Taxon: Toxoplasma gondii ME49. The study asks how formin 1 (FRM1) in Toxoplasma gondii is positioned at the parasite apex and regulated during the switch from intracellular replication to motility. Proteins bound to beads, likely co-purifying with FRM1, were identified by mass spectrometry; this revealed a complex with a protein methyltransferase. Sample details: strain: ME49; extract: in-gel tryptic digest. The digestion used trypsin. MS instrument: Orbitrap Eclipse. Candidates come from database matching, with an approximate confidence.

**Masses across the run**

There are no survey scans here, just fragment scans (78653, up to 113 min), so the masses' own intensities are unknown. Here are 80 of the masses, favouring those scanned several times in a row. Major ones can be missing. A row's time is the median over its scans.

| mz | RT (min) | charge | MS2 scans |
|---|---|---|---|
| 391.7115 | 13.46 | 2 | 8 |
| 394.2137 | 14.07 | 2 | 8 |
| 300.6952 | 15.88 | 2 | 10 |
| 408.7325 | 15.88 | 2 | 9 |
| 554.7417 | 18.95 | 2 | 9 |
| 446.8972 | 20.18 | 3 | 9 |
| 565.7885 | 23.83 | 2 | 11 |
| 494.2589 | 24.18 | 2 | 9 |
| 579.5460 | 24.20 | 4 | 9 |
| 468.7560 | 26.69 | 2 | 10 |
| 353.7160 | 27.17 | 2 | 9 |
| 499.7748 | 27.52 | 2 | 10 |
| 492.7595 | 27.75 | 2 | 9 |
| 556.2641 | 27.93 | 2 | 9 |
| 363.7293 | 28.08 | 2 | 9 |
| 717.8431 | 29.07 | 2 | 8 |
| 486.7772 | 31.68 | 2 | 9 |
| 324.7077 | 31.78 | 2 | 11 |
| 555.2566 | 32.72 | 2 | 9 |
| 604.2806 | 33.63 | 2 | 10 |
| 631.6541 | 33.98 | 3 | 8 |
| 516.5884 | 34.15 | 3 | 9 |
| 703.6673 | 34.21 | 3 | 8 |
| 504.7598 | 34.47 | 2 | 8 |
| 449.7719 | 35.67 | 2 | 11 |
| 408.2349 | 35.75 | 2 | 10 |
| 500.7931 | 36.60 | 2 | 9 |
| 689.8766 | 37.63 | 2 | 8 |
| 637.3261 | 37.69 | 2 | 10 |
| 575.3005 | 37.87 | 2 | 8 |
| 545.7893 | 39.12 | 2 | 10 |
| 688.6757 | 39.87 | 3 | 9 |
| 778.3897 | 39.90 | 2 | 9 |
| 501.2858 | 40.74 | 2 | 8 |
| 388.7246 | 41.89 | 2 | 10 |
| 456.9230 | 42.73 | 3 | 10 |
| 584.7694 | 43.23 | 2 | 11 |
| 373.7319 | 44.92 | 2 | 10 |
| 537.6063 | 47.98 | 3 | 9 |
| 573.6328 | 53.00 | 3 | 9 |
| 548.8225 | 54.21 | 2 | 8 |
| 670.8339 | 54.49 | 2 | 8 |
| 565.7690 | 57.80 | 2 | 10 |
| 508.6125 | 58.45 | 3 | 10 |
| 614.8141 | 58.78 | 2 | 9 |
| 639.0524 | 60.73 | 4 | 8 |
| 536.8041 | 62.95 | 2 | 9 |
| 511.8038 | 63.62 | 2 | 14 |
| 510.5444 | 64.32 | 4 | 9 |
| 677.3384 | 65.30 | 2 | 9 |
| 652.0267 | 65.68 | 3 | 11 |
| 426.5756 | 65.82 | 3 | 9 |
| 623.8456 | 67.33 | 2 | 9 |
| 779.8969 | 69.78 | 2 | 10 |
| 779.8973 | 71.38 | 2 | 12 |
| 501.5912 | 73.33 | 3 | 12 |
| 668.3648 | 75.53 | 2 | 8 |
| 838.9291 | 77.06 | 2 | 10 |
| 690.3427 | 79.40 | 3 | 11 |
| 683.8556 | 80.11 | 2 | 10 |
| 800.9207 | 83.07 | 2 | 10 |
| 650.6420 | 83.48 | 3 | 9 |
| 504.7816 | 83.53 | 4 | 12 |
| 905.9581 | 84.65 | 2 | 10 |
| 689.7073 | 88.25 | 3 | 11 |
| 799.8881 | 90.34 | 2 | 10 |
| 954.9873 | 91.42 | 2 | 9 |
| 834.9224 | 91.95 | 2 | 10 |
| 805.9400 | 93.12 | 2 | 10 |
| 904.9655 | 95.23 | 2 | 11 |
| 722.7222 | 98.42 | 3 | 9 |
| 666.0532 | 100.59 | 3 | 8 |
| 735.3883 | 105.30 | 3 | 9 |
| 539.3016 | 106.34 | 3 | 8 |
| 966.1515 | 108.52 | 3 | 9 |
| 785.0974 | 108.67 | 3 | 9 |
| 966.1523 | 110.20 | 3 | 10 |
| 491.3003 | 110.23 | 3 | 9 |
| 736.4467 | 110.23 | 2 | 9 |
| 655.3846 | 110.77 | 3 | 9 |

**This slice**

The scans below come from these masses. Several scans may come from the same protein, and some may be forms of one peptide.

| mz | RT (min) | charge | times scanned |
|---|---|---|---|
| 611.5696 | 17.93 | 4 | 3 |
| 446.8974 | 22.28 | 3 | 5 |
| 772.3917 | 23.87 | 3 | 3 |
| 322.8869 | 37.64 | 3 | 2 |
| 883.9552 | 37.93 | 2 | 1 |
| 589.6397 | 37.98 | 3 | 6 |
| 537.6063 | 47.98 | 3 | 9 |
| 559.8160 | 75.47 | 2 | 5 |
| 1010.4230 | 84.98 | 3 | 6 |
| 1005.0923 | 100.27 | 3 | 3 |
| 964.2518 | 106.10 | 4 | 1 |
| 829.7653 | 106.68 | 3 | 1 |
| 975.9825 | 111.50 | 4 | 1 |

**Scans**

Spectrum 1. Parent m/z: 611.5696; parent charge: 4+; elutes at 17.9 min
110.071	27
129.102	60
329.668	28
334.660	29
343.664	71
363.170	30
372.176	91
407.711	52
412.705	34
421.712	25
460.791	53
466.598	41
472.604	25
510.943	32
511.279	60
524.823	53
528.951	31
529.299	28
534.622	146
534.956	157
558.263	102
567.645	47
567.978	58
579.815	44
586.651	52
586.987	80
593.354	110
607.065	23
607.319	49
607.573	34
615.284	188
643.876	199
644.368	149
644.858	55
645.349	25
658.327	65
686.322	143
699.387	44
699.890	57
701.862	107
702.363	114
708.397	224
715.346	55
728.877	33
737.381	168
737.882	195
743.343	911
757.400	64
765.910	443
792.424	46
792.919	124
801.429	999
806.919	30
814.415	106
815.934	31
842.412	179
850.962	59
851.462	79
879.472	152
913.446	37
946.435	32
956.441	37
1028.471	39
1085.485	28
Top candidate: GRGTADGAGVADETHQGPRPPLRK, probability 0.90
Source protein: Polymorphic pseudokinase ROP5 (ROP5, F2YGR7)
Peak identities: 801.429 (y14²⁺) | 743.343 (b9) | 765.910 (y13²⁺) | 708.397 (y12²⁺) | 643.876 (y11²⁺) | 615.284 (b7) | 842.412 (b10) | 534.956 (y14³⁺ 13C) | 879.472 (y16²⁺) | 534.622 (y14³⁺) | 686.322 (b8) | 792.919 (y14-NH3²⁺) | 593.354 (y10²⁺) | 814.415 (a10) | 558.263 (b6) | 372.176 (b9²⁺) | 586.987 (y16³⁺ 13C) | 851.462 (y15²⁺ 13C) | 343.664 (b8²⁺) | 658.327 (a8) | 757.400 (y13-NH3²⁺) | 129.102 (y1-H2O) | 850.962 (y15²⁺) | 567.978 (y15³⁺ 13C) | 699.890 (y12-NH3²⁺) | 715.346 (a9) | 524.823 (y9²⁺) | 460.791 (y8²⁺) | 586.651 (y16³⁺) | 607.319 (precursor-NH3⁴⁺) | 567.645 (y15³⁺) | 792.424 (y14-H2O²⁺) | 699.387 (y12-H2O²⁺) | 1028.471 (b12) | 913.446 (b11) | 607.573 (precursor-NH3⁴⁺ 13C) | 412.705 (b10-H2O²⁺) | 510.943 (y13³⁺) | 363.170 (b9-H2O²⁺) | 334.660 (b8-H2O²⁺) | 110.071 (imm H) | 421.712 (b10²⁺) | 472.604 (y12³⁺) | 607.065 (precursor-H2O⁴⁺)

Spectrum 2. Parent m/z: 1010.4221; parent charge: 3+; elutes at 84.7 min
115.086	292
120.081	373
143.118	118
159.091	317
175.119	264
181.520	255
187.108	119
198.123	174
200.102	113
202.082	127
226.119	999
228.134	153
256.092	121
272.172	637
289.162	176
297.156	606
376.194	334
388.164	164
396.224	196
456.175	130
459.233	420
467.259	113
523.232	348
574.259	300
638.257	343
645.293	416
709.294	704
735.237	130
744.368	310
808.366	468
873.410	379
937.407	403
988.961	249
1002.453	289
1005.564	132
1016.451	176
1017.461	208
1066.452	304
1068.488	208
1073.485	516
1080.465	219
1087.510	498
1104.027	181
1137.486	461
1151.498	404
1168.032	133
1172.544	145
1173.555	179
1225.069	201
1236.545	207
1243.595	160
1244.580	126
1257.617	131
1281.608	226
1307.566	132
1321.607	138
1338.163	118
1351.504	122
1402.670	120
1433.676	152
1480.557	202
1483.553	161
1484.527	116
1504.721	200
Top candidate: GDTEAQSGTGDDSDFPQGVVEEVADM(ox)SGGR, probability 0.90
Source protein: a variant or close relative of Polymorphic pseudokinase ROP5 (ROP5, F2YGR7)
Peak identities: 709.294 (y7) | 808.366 (y8) | 459.233 (y5-CH4SO) | 645.293 (y7-CH4SO) | 937.407 (y9) | 873.410 (y9-CH4SO) | 120.081 (imm F) | 523.232 (y5) | 638.257 (y6) | 376.194 (y4) | 744.368 (y8-CH4SO) | 1066.452 (y10) | 574.259 (y11-H2O²⁺) | 1002.453 (y10-CH4SO) | 175.119 (y1) | 289.162 (y3) | 1483.553 (b15) | 1321.607 (y13) | 1257.617 (y13-CH4SO) | 456.175 (b5-H2O) | 202.082 (int. SGG) | 256.092 (b3-H2O)

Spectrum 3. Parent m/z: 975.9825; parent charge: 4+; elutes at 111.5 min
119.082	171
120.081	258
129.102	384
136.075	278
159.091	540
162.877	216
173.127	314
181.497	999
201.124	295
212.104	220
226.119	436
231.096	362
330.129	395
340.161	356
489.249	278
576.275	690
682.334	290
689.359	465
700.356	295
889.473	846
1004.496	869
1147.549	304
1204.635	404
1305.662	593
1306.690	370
Top candidate: EEALKEPAAMVEAVMATVWPQNAETTVDSLLSQGER, probability 0.90
Source protein: a variant or close relative of Polymorphic pseudokinase ROP5 (ROP5, F2YGR7)
Peak identities: 1004.496 (y9) | 889.473 (y8) | 576.275 (y5) | 1305.662 (y12) | 159.091 (imm W) | 689.359 (y6) | 226.119 (int. PQ) | 1204.635 (y11) | 330.129 (b3) | 231.096 (a2) | 340.161 (int. PQN) | 173.127 (int. TV-CO) | 201.124 (int. TV) | 700.356 (b6) | 682.334 (b6-H2O) | 489.249 (y4)

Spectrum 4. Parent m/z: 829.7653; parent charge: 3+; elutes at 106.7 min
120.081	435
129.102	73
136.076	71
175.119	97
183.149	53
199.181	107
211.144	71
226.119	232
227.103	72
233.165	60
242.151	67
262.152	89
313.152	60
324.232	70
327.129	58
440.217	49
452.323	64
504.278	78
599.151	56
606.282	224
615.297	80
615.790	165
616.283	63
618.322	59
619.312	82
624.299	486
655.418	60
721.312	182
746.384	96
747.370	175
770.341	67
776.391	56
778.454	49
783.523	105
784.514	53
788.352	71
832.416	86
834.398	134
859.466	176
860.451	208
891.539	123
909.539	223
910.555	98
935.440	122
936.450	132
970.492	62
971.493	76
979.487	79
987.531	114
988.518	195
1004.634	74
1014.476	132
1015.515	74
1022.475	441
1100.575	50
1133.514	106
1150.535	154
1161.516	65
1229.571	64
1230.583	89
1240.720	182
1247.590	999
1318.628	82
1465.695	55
Top candidate: LLPLEAM(ox)ETPEFLQLQNEISR, probability 0.90
Source protein: a variant or close relative of Polymorphic pseudokinase ROP5 (ROP5, F2YGR7)
Peak identities: 120.081 (imm F) | 859.466 (y7) | 987.531 (y8) | 199.181 (a2) | 175.119 (y1) | 746.384 (y6) | 262.152 (y2) | 504.278 (y4) | 971.493 (y8-NH3 13C) | 324.232 (b3) | 970.492 (y8-NH3) | 618.322 (y5)

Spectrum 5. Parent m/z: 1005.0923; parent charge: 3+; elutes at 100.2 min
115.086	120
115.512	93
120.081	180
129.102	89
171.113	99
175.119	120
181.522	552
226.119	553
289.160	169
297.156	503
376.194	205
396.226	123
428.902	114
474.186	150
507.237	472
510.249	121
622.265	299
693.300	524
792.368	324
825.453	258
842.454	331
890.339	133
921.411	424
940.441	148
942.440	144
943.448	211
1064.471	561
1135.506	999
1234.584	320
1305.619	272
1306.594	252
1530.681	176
Compared with scan 2, this peptide measures about 15.99 Da lighter. The peaks in common include that scan's y1, y3 and y4. Shifted by that mass: that scan's y5 to 507.237, y6 to 622.265, y7 to 693.300, y8 to 792.368, y9 to 921.411.
Top candidate: GDTEAQSGTGDDSDFPQGVVEEVADMSGGR, probability 0.90
Source protein: a variant or close relative of Polymorphic pseudokinase ROP5 (ROP5, F2YGR7)
Peak identities: 693.300 (y7) | 507.237 (y5) | 921.411 (y9) | 792.368 (y8) | 622.265 (y6) | 1305.619 (y13) | 376.194 (y4) | 120.081 (imm F) | 289.160 (y3) | 474.186 (b5) | 940.441 (y18²⁺) | 175.119 (y1)

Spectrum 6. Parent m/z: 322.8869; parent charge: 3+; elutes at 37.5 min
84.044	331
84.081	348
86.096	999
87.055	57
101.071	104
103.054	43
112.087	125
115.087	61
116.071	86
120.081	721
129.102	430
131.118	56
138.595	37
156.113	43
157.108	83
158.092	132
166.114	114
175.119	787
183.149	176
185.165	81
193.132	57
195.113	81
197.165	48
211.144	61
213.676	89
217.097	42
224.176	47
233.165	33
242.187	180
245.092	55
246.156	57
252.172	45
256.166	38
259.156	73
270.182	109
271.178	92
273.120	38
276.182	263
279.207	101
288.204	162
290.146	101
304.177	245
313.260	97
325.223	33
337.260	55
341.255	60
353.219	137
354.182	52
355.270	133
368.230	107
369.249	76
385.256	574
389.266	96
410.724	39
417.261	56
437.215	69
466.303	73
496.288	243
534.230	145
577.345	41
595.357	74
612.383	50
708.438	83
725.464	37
Top candidate: LKLVQPLR, probability 0.98
Source protein: a variant or close relative of Polymorphic pseudokinase ROP5 (ROP5, F2YGR7)
Peak identities: 86.096 (imm L/I) | 175.119 (y1) | 385.256 (y3) | 84.081 (imm K-NH3) | 84.044 (imm Q-NH3) | 496.288 (y4-NH3) | 242.187 (b2) | 183.149 (int. PL-CO) | 288.204 (y2) | 355.270 (b3) | 158.092 (y1-NH3) | 112.087 (imm R-NH3) | 368.230 (y3-NH3) | 101.071 (imm Q) | 271.178 (y2-NH3) | 157.108 (y1-H2O) | 708.438 (y6-NH3) | 595.357 (y5-NH3) | 211.144 (int. PL) | 341.255 (int. KLV) | 193.132 (y3²⁺) | 337.260 (b3-H2O) | 612.383 (y5) | 224.176 (b2-H2O) | 725.464 (y6)

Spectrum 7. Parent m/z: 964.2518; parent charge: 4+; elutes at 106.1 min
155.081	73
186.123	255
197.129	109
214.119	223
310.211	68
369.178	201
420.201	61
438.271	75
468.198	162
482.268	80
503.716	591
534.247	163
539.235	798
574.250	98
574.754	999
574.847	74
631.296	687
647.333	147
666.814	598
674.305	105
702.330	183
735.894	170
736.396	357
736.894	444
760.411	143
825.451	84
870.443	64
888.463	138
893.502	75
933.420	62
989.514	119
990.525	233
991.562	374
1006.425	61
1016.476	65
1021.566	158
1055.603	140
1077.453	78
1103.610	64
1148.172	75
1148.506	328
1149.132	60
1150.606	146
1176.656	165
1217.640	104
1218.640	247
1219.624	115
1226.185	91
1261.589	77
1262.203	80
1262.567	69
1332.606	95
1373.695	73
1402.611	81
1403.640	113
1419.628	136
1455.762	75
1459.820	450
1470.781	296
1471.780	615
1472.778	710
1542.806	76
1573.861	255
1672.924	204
Top candidate: HGAPADAADEAAALAAVGGGAGAPVIVNPLVEPVHALVEEK, probability 0.90
Peak identities: 574.754 (b13²⁺) | 539.235 (b12²⁺) | 631.296 (b14²⁺) | 666.814 (b15²⁺) | 503.716 (b11²⁺) | 1459.820 (y13) | 991.562 (y18²⁺) | 1148.506 (b13) | 1573.861 (y14) | 186.123 (int. VN-CO) | 214.119 (int. VN) | 1672.924 (y15) | 702.330 (b16²⁺) | 1176.656 (y24²⁺) | 468.198 (b10²⁺) | 1021.566 (y9) | 1150.606 (y10) | 1055.603 (y20²⁺) | 1403.640 (b16) | 197.129 (int. PV) | 1332.606 (b15) | 1226.185 (y25²⁺) | 825.451 (y7) | 1077.453 (b12) | 1261.589 (b14) | 893.502 (y16²⁺) | 310.211 (int. PVI) | 1006.425 (b11)

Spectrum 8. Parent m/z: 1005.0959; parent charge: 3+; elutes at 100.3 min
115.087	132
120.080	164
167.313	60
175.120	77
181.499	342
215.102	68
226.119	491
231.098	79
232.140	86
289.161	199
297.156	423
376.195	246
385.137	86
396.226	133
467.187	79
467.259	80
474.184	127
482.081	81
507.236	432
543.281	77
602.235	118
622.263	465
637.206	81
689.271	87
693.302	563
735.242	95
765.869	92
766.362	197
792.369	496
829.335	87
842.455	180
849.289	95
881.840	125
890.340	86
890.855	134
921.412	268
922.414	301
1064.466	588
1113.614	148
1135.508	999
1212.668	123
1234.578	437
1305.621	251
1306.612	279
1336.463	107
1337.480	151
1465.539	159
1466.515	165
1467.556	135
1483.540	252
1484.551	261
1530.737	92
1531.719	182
Same precursor as scan 5 and at about the same time. Shared peaks include scan 5's y3, y4, y5, y6, y7, y8, y9 and y13.
Top candidate: GDTEAQSGTGDDSDFPQGVVEEVADMSGGR, probability 0.99
Source protein: a variant or close relative of Polymorphic pseudokinase ROP5 (ROP5, F2YGR7)
Peak identities: 693.302 (y7) | 792.369 (y8) | 226.119 (int. PQ) | 622.263 (y6) | 507.236 (y5) | 922.414 (y9 13C) | 921.412 (y9) | 1484.551 (b15 13C) | 1483.540 (b15) | 1305.621 (y13) | 376.195 (y4) | 289.161 (y3) | 1466.515 (b15-NH3) | 120.080 (imm F) | 1465.539 (b15-H2O) | 474.184 (b5) | 602.235 (b6) | 1336.463 (b14) | 1530.737 (y15) | 765.869 (y15²⁺) | 689.271 (b7) | 829.335 (b9-H2O) | 232.140 (y2) | 385.137 (b4-H2O) | 231.098 (int. TE) | 175.120 (y1)

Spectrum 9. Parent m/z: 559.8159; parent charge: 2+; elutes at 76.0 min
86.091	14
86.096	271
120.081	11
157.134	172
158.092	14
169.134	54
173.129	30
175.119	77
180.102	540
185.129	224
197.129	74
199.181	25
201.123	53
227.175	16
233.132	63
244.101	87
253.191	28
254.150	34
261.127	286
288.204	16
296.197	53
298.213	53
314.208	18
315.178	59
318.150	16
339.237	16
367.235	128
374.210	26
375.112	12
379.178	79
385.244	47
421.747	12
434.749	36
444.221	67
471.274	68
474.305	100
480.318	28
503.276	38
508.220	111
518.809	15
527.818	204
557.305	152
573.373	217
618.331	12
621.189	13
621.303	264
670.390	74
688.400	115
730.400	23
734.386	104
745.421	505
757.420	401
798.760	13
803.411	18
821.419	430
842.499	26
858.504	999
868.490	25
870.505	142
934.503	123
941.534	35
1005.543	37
Top candidate: LM(ox)LGDVSVLR, probability 0.99
Source protein: a variant or close relative of Polymorphic pseudokinase ROP5 (ROP5, F2YGR7)
Peak identities: 858.504 (y8) | 745.421 (y7) | 261.127 (b2) | 86.096 (imm L/I) | 573.373 (y5) | 527.818 (precursor-CH4SO²⁺) | 367.235 (b4-CH4SO) | 688.400 (y6) | 474.305 (y4) | 175.119 (y1) | 670.390 (y6-H2O) | 197.129 (b2-CH4SO) | 471.274 (y9-CH4SO²⁺) | 233.132 (a2) | 503.276 (y9²⁺) | 1005.543 (y9) | 374.210 (b3) | 318.150 (int. M(ox)LG) | 288.204 (y2) | 158.092 (y1-NH3)
Another precursor seems to contribute: ALISILEGM(ox)R [z=2] - 185.129 (b2) | 298.213 (b3) | 379.178 (y3) | 385.244 (b4) | 508.220 (y4) | 621.303 (y5) | 734.386 (y6) | 821.419 (y7) | 934.503 (y8)

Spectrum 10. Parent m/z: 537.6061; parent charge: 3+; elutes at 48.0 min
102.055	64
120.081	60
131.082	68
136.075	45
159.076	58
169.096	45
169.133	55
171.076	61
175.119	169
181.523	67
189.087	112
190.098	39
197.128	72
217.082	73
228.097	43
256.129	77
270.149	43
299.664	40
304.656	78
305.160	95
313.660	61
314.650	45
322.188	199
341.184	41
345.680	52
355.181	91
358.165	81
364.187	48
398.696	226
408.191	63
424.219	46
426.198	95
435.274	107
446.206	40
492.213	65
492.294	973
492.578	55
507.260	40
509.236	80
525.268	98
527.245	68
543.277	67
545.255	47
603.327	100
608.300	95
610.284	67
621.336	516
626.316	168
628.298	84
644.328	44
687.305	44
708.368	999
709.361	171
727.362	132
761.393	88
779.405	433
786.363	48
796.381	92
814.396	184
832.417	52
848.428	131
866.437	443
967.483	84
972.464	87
Top candidate: VPASSTTTSASEGIFR, probability 0.99
Source protein: Polymorphic pseudokinase ROP5 (ROP5, F2YGR7)
Peak identities: 708.368 (y6) | 492.294 (y4) | 621.336 (y5) | 866.437 (y8) | 779.405 (y7) | 322.188 (y2) | 814.396 (b9-H2O) | 175.119 (y1) | 626.316 (b7-H2O) | 727.362 (b8-H2O) | 848.428 (y8-H2O) | 189.087 (int. ST) | 435.274 (y3) | 603.327 (y5-H2O) | 525.268 (b6-H2O) | 305.160 (y2-NH3) | 761.393 (y7-H2O) | 972.464 (b11-H2O) | 967.483 (y9) | 256.129 (int. PAS) | 217.082 (int. SE) | 197.128 (b2) | 131.082 (int. AS-CO) | 543.277 (b6) | 102.055 (imm E) | 171.076 (int. ST-H2O) | 120.081 (imm F) | 159.076 (int. AS) | 169.133 (a2) | 345.680 (y6-H2O²⁺) | 545.255 (int. PASSTT) | 424.219 (b5-H2O) | 169.096 (int. PA) | 644.328 (b7)

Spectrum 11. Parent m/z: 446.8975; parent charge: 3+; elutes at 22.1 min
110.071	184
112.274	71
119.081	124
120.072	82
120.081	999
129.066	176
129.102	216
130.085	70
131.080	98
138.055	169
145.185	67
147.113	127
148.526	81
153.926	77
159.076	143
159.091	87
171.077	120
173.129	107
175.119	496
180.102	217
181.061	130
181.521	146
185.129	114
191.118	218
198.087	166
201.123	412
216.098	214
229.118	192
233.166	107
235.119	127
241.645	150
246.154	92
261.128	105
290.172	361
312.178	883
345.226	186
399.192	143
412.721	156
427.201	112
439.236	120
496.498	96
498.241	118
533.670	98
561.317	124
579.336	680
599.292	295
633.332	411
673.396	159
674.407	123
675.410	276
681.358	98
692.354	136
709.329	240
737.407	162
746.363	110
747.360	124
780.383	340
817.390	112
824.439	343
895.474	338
Top candidate: TNDLASGTPHVAR, probability 0.99
Source protein: Polymorphic pseudokinase ROP5 (ROP5, F2YGR7)
Peak identities: 579.336 (y5) | 175.119 (y1) | 290.172 (y5²⁺) | 824.439 (y8) | 895.474 (y9) | 216.098 (b2) | 345.226 (y3) | 110.071 (imm H) | 198.087 (b2-H2O) | 737.407 (y7) | 412.721 (y8²⁺) | 241.645 (y4²⁺) | 439.236 (y9-H2O²⁺) | 246.154 (y2)
Another precursor seems to contribute: IM(ox)TC(cam)AFTADHR [z=3] - 261.128 (b2) | 312.178 (y2) | 498.241 (y4) | 599.292 (y5) | 746.363 (y6) | 817.390 (y7)

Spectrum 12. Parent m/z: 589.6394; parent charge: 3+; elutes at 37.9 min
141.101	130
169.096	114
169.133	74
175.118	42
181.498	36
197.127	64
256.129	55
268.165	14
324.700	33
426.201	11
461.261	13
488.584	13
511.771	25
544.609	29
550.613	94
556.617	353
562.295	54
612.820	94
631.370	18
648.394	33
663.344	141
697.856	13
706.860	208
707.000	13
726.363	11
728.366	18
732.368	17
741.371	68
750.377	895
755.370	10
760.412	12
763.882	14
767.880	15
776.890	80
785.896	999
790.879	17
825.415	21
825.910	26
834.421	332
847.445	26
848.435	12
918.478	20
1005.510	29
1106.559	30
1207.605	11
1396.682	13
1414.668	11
Compared with scan 10, this peptide measures about 156.10 Da heavier. Recurring here: scan 10's b2 and y1. Shifted by that mass: scan 10's y4 to 648.394 (y5 here).
Top candidate: VPASSTTTSASEGIFRR, probability 0.99
Source protein: Polymorphic pseudokinase ROP5 (ROP5, F2YGR7)
Peak identities: 785.896 (y15²⁺) | 750.377 (y14²⁺) | 556.617 (y16³⁺) | 834.421 (y16²⁺) | 706.860 (y13²⁺) | 663.344 (y12²⁺) | 141.101 (int. PA-CO) | 169.096 (int. PA) | 612.820 (y11²⁺) | 776.890 (y15-H2O²⁺) | 169.133 (a2) | 741.371 (y14-H2O²⁺) | 197.127 (b2) | 256.129 (int. PAS) | 562.295 (y10²⁺) | 175.118 (y1) | 324.700 (y5²⁺) | 648.394 (y5) | 1106.559 (y10-NH3) | 1005.510 (y9-NH3) | 847.445 (y7-NH3) | 825.910 (y16-NH3²⁺) | 511.771 (y9²⁺) | 825.415 (y16-H2O²⁺) | 918.478 (y8-NH3) | 631.370 (y5-NH3) | 268.165 (b3) | 461.261 (y3-NH3) | 697.856 (y13-H2O²⁺) | 760.412 (y6-NH3) | 1207.605 (y11-NH3)

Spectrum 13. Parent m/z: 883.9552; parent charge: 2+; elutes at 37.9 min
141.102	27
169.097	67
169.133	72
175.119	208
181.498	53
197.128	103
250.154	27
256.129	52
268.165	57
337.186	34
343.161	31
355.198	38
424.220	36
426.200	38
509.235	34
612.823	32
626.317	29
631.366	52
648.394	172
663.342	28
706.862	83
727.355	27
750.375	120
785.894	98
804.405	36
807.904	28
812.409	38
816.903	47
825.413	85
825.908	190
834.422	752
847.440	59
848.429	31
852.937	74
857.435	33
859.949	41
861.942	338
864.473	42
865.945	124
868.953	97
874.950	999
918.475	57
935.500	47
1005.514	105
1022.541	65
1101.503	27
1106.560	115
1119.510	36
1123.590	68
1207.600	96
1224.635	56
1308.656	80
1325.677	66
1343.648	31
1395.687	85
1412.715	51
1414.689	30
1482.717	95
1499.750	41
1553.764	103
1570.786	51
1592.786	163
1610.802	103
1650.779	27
Same neutral mass as scan 12, at another charge and at about the same time. The peaks in common include scan 12's y1, y5, y11²⁺, y12²⁺, y13²⁺, y14²⁺, y15²⁺ and y16²⁺.
Top candidate: VPASSTTTSASEGIFRR, probability 0.99
Source protein: Polymorphic pseudokinase ROP5 (ROP5, F2YGR7)
Peak identities: 874.950 (precursor-H2O²⁺) | 834.422 (y16²⁺) | 175.119 (y1) | 825.908 (y16-NH3²⁺) | 648.394 (y5) | 1592.786 (b16) | 750.375 (y14²⁺) | 1106.560 (y10-NH3) | 1005.514 (y9-NH3) | 1553.764 (y15-NH3) | 197.128 (b2) | 785.894 (y15²⁺) | 1207.600 (y11-NH3) | 1482.717 (y14-NH3) | 1395.687 (y13-NH3) | 825.413 (y16-H2O²⁺) | 706.862 (y13²⁺) | 1308.656 (y12-NH3) | 169.133 (a2) | 1123.590 (y10) | 169.097 (int. PA) | 1325.677 (y12) | 1022.541 (y9) | 847.440 (y7-NH3) | 918.475 (y8-NH3) | 268.165 (b3) | 1224.635 (y11) | 256.129 (int. PAS) | 631.366 (y5-NH3) | 1570.786 (y15) | 1412.715 (y13) | 935.500 (y8) | 864.473 (y7) | 1499.750 (y14) | 355.198 (b4) | 1119.510 (b12) | 424.220 (b5-H2O) | 337.186 (b4-H2O) | 612.823 (y11²⁺) | 343.161 (int. PASS) | 626.317 (b7-H2O) | 663.342 (y12²⁺) | 727.355 (b8-H2O) | 250.154 (b3-H2O) | 1101.503 (b12-H2O) | 141.102 (int. PA-CO) | 1650.779 (y16-NH3)

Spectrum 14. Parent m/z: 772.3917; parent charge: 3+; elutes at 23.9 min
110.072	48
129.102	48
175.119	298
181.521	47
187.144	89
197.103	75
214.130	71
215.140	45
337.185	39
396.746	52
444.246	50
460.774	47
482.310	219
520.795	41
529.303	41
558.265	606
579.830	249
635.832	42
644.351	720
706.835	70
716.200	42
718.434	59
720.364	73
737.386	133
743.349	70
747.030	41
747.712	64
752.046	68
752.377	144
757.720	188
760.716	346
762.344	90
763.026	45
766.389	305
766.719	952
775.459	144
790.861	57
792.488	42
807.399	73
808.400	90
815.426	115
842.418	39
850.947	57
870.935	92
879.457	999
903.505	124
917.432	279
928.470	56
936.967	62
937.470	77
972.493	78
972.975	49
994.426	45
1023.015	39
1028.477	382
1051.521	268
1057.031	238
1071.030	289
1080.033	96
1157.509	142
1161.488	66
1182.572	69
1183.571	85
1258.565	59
Relative to scan 1, this peptide measures about 128.10 Da lighter. Shared peaks include scan 1's b6, b9, b10 and b12. Moved by the same mass, divided by the ion's charge: that scan's y8²⁺ to 396.746 (y7²⁺ here), y9²⁺ to 460.774 (y8²⁺ here), y10²⁺ to 529.303 (y9²⁺ here), y11²⁺ to 579.830 (y10²⁺ here), y12²⁺ to 644.351 (y11²⁺ here).
Top candidate: GRGTADGAGVADETHQGPRPPLR, probability 0.99
Source protein: Polymorphic pseudokinase ROP5 (ROP5, F2YGR7)
Peak identities: 879.457 (y17²⁺) | 766.719 (precursor-NH3³⁺) | 644.351 (y11²⁺) | 558.265 (b6) | 1028.477 (b12) | 766.389 (precursor-H2O³⁺) | 175.119 (y1) | 1071.030 (b22²⁺) | 917.432 (b19²⁺) | 1051.521 (y21²⁺) | 579.830 (y10²⁺) | 482.310 (y4) | 775.459 (y7-NH3) | 1157.509 (b13) | 737.386 (y13²⁺) | 903.505 (y8-NH3) | 815.426 (y15²⁺) | 870.935 (y17-NH3²⁺) | 762.344 (b16²⁺) | 972.493 (y19²⁺) | 937.470 (y18²⁺ 13C) | 197.103 (b2-NH3) | 214.130 (b2) | 743.349 (b9) | 936.967 (y18²⁺) | 1258.565 (b14) | 718.434 (y6-NH3) | 790.861 (b17²⁺) | 850.947 (y16²⁺) | 928.470 (y18-NH3²⁺) | 396.746 (y7²⁺) | 110.072 (imm H) | 460.774 (y8²⁺) | 792.488 (y7) | 635.832 (y11-NH3²⁺) | 520.795 (y9-NH3²⁺) | 529.303 (y9²⁺) | 842.418 (b10) | 1023.015 (y20²⁺)

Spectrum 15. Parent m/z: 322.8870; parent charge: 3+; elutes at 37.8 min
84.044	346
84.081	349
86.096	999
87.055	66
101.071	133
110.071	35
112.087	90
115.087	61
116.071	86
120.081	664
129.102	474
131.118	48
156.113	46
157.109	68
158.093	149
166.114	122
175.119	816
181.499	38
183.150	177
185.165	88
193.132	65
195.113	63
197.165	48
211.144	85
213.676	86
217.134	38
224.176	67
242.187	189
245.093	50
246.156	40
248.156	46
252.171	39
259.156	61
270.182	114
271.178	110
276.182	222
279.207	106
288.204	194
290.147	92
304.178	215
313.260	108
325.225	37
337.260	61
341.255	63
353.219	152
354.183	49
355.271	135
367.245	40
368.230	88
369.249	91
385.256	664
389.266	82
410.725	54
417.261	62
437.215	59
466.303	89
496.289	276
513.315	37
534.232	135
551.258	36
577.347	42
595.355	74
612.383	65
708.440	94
Same precursor as scan 6 and at about the same time. Shared peaks include that scan's b2, b3, y1, y2, y3, y3²⁺ and y5.
Top candidate: LKLVQPLR, probability 0.98
Source protein: a variant or close relative of Polymorphic pseudokinase ROP5 (ROP5, F2YGR7)
Peak identities: 86.096 (imm L/I) | 175.119 (y1) | 385.256 (y3) | 84.081 (imm K-NH3) | 84.044 (imm Q-NH3) | 496.289 (y4-NH3) | 288.204 (y2) | 242.187 (b2) | 183.150 (int. PL-CO) | 158.093 (y1-NH3) | 355.271 (b3) | 101.071 (imm Q) | 271.178 (y2-NH3) | 708.440 (y6-NH3) | 112.087 (imm R-NH3) | 368.230 (y3-NH3) | 211.144 (int. PL) | 595.355 (y5-NH3) | 157.109 (y1-H2O) | 224.176 (b2-H2O) | 193.132 (y3²⁺) | 612.383 (y5) | 341.255 (int. KLV) | 337.260 (b3-H2O) | 367.245 (y3-H2O) | 513.315 (y4)

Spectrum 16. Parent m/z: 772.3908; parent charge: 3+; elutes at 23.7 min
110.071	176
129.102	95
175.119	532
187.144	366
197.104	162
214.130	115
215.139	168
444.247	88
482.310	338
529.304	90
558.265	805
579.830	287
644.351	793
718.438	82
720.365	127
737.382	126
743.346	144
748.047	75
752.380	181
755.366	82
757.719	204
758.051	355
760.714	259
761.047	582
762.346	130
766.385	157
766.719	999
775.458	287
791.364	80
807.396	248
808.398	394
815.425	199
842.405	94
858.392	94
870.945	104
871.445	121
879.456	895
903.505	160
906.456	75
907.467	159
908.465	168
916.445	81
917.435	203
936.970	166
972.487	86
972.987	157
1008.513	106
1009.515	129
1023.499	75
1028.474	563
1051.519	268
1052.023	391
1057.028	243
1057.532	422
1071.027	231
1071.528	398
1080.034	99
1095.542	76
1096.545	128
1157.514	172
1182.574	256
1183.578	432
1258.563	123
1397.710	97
The same precursor as scan 14 and at about the same time. Shared peaks include scan 14's y10²⁺, y11²⁺, y13²⁺, y15²⁺, y17²⁺, y18²⁺, y19²⁺ and y21²⁺.
Top candidate: GRGTADGAGVADETHQGPRPPLR, probability 0.99
Source protein: Polymorphic pseudokinase ROP5 (ROP5, F2YGR7)
Peak identities: 766.719 (precursor-NH3³⁺) | 879.456 (y17²⁺) | 558.265 (b6) | 644.351 (y11²⁺) | 1028.474 (b12) | 175.119 (y1) | 1071.528 (b22²⁺ 13C) | 1052.023 (y21²⁺ 13C) | 482.310 (y4) | 579.830 (y10²⁺) | 775.458 (y7-NH3) | 1051.519 (y21²⁺) | 1071.027 (b22²⁺) | 917.435 (b19²⁺) | 815.425 (y15²⁺) | 110.071 (imm H) | 1157.514 (b13) | 936.970 (y18²⁺) | 197.104 (b2-NH3) | 766.385 (precursor-H2O³⁺) | 972.987 (y19²⁺ 13C) | 743.346 (b9) | 762.346 (b16²⁺) | 737.382 (y13²⁺) | 1258.563 (b14) | 871.445 (y17-NH3²⁺ 13C) | 214.130 (b2) | 870.945 (y17-NH3²⁺) | 842.405 (b10) | 529.304 (y9²⁺) | 972.487 (y19²⁺) | 718.438 (y6-NH3)

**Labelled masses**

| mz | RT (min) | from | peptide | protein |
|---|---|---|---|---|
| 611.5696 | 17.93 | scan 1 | GRGTADGAGVADETHQGPRPPLRK | ROP5 |
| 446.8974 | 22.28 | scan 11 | TNDLASGTPHVAR | ROP5 |
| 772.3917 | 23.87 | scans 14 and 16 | GRGTADGAGVADETHQGPRPPLR | ROP5 |
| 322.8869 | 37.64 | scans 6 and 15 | LKLVQPLR | a variant or close relative of ROP5 |
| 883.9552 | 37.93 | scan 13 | VPASSTTTSASEGIFRR | ROP5 |
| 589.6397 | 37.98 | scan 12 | VPASSTTTSASEGIFRR | ROP5 |
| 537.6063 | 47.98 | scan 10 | VPASSTTTSASEGIFR | ROP5 |
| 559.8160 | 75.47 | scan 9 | LM(ox)LGDVSVLR | a variant or close relative of ROP5 |
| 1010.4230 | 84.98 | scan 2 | GDTEAQSGTGDDSDFPQGVVEEVADM(ox)SGGR | a variant or close relative of ROP5 |
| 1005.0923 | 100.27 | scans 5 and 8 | GDTEAQSGTGDDSDFPQGVVEEVADMSGGR | a variant or close relative of ROP5 |
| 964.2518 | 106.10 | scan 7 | HGAPADAADEAAALAAVGGGAGAPVIVNPLVEPVHALVEEK | - |
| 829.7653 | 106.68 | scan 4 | LLPLEAM(ox)ETPEFLQLQNEISR | a variant or close relative of ROP5 |
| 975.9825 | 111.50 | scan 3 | EEALKEPAAMVEAVMATVWPQNAETTVDSLLSQGER | a variant or close relative of ROP5 |

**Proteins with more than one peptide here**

- Scans 1, 2, 3, 4, 5, 6, 8, 9, 10, 11, 12, 13, 14, 15 and 16: 10 peptides of Polymorphic pseudokinase ROP5 (ROP5, F2YGR7) or of its close relatives.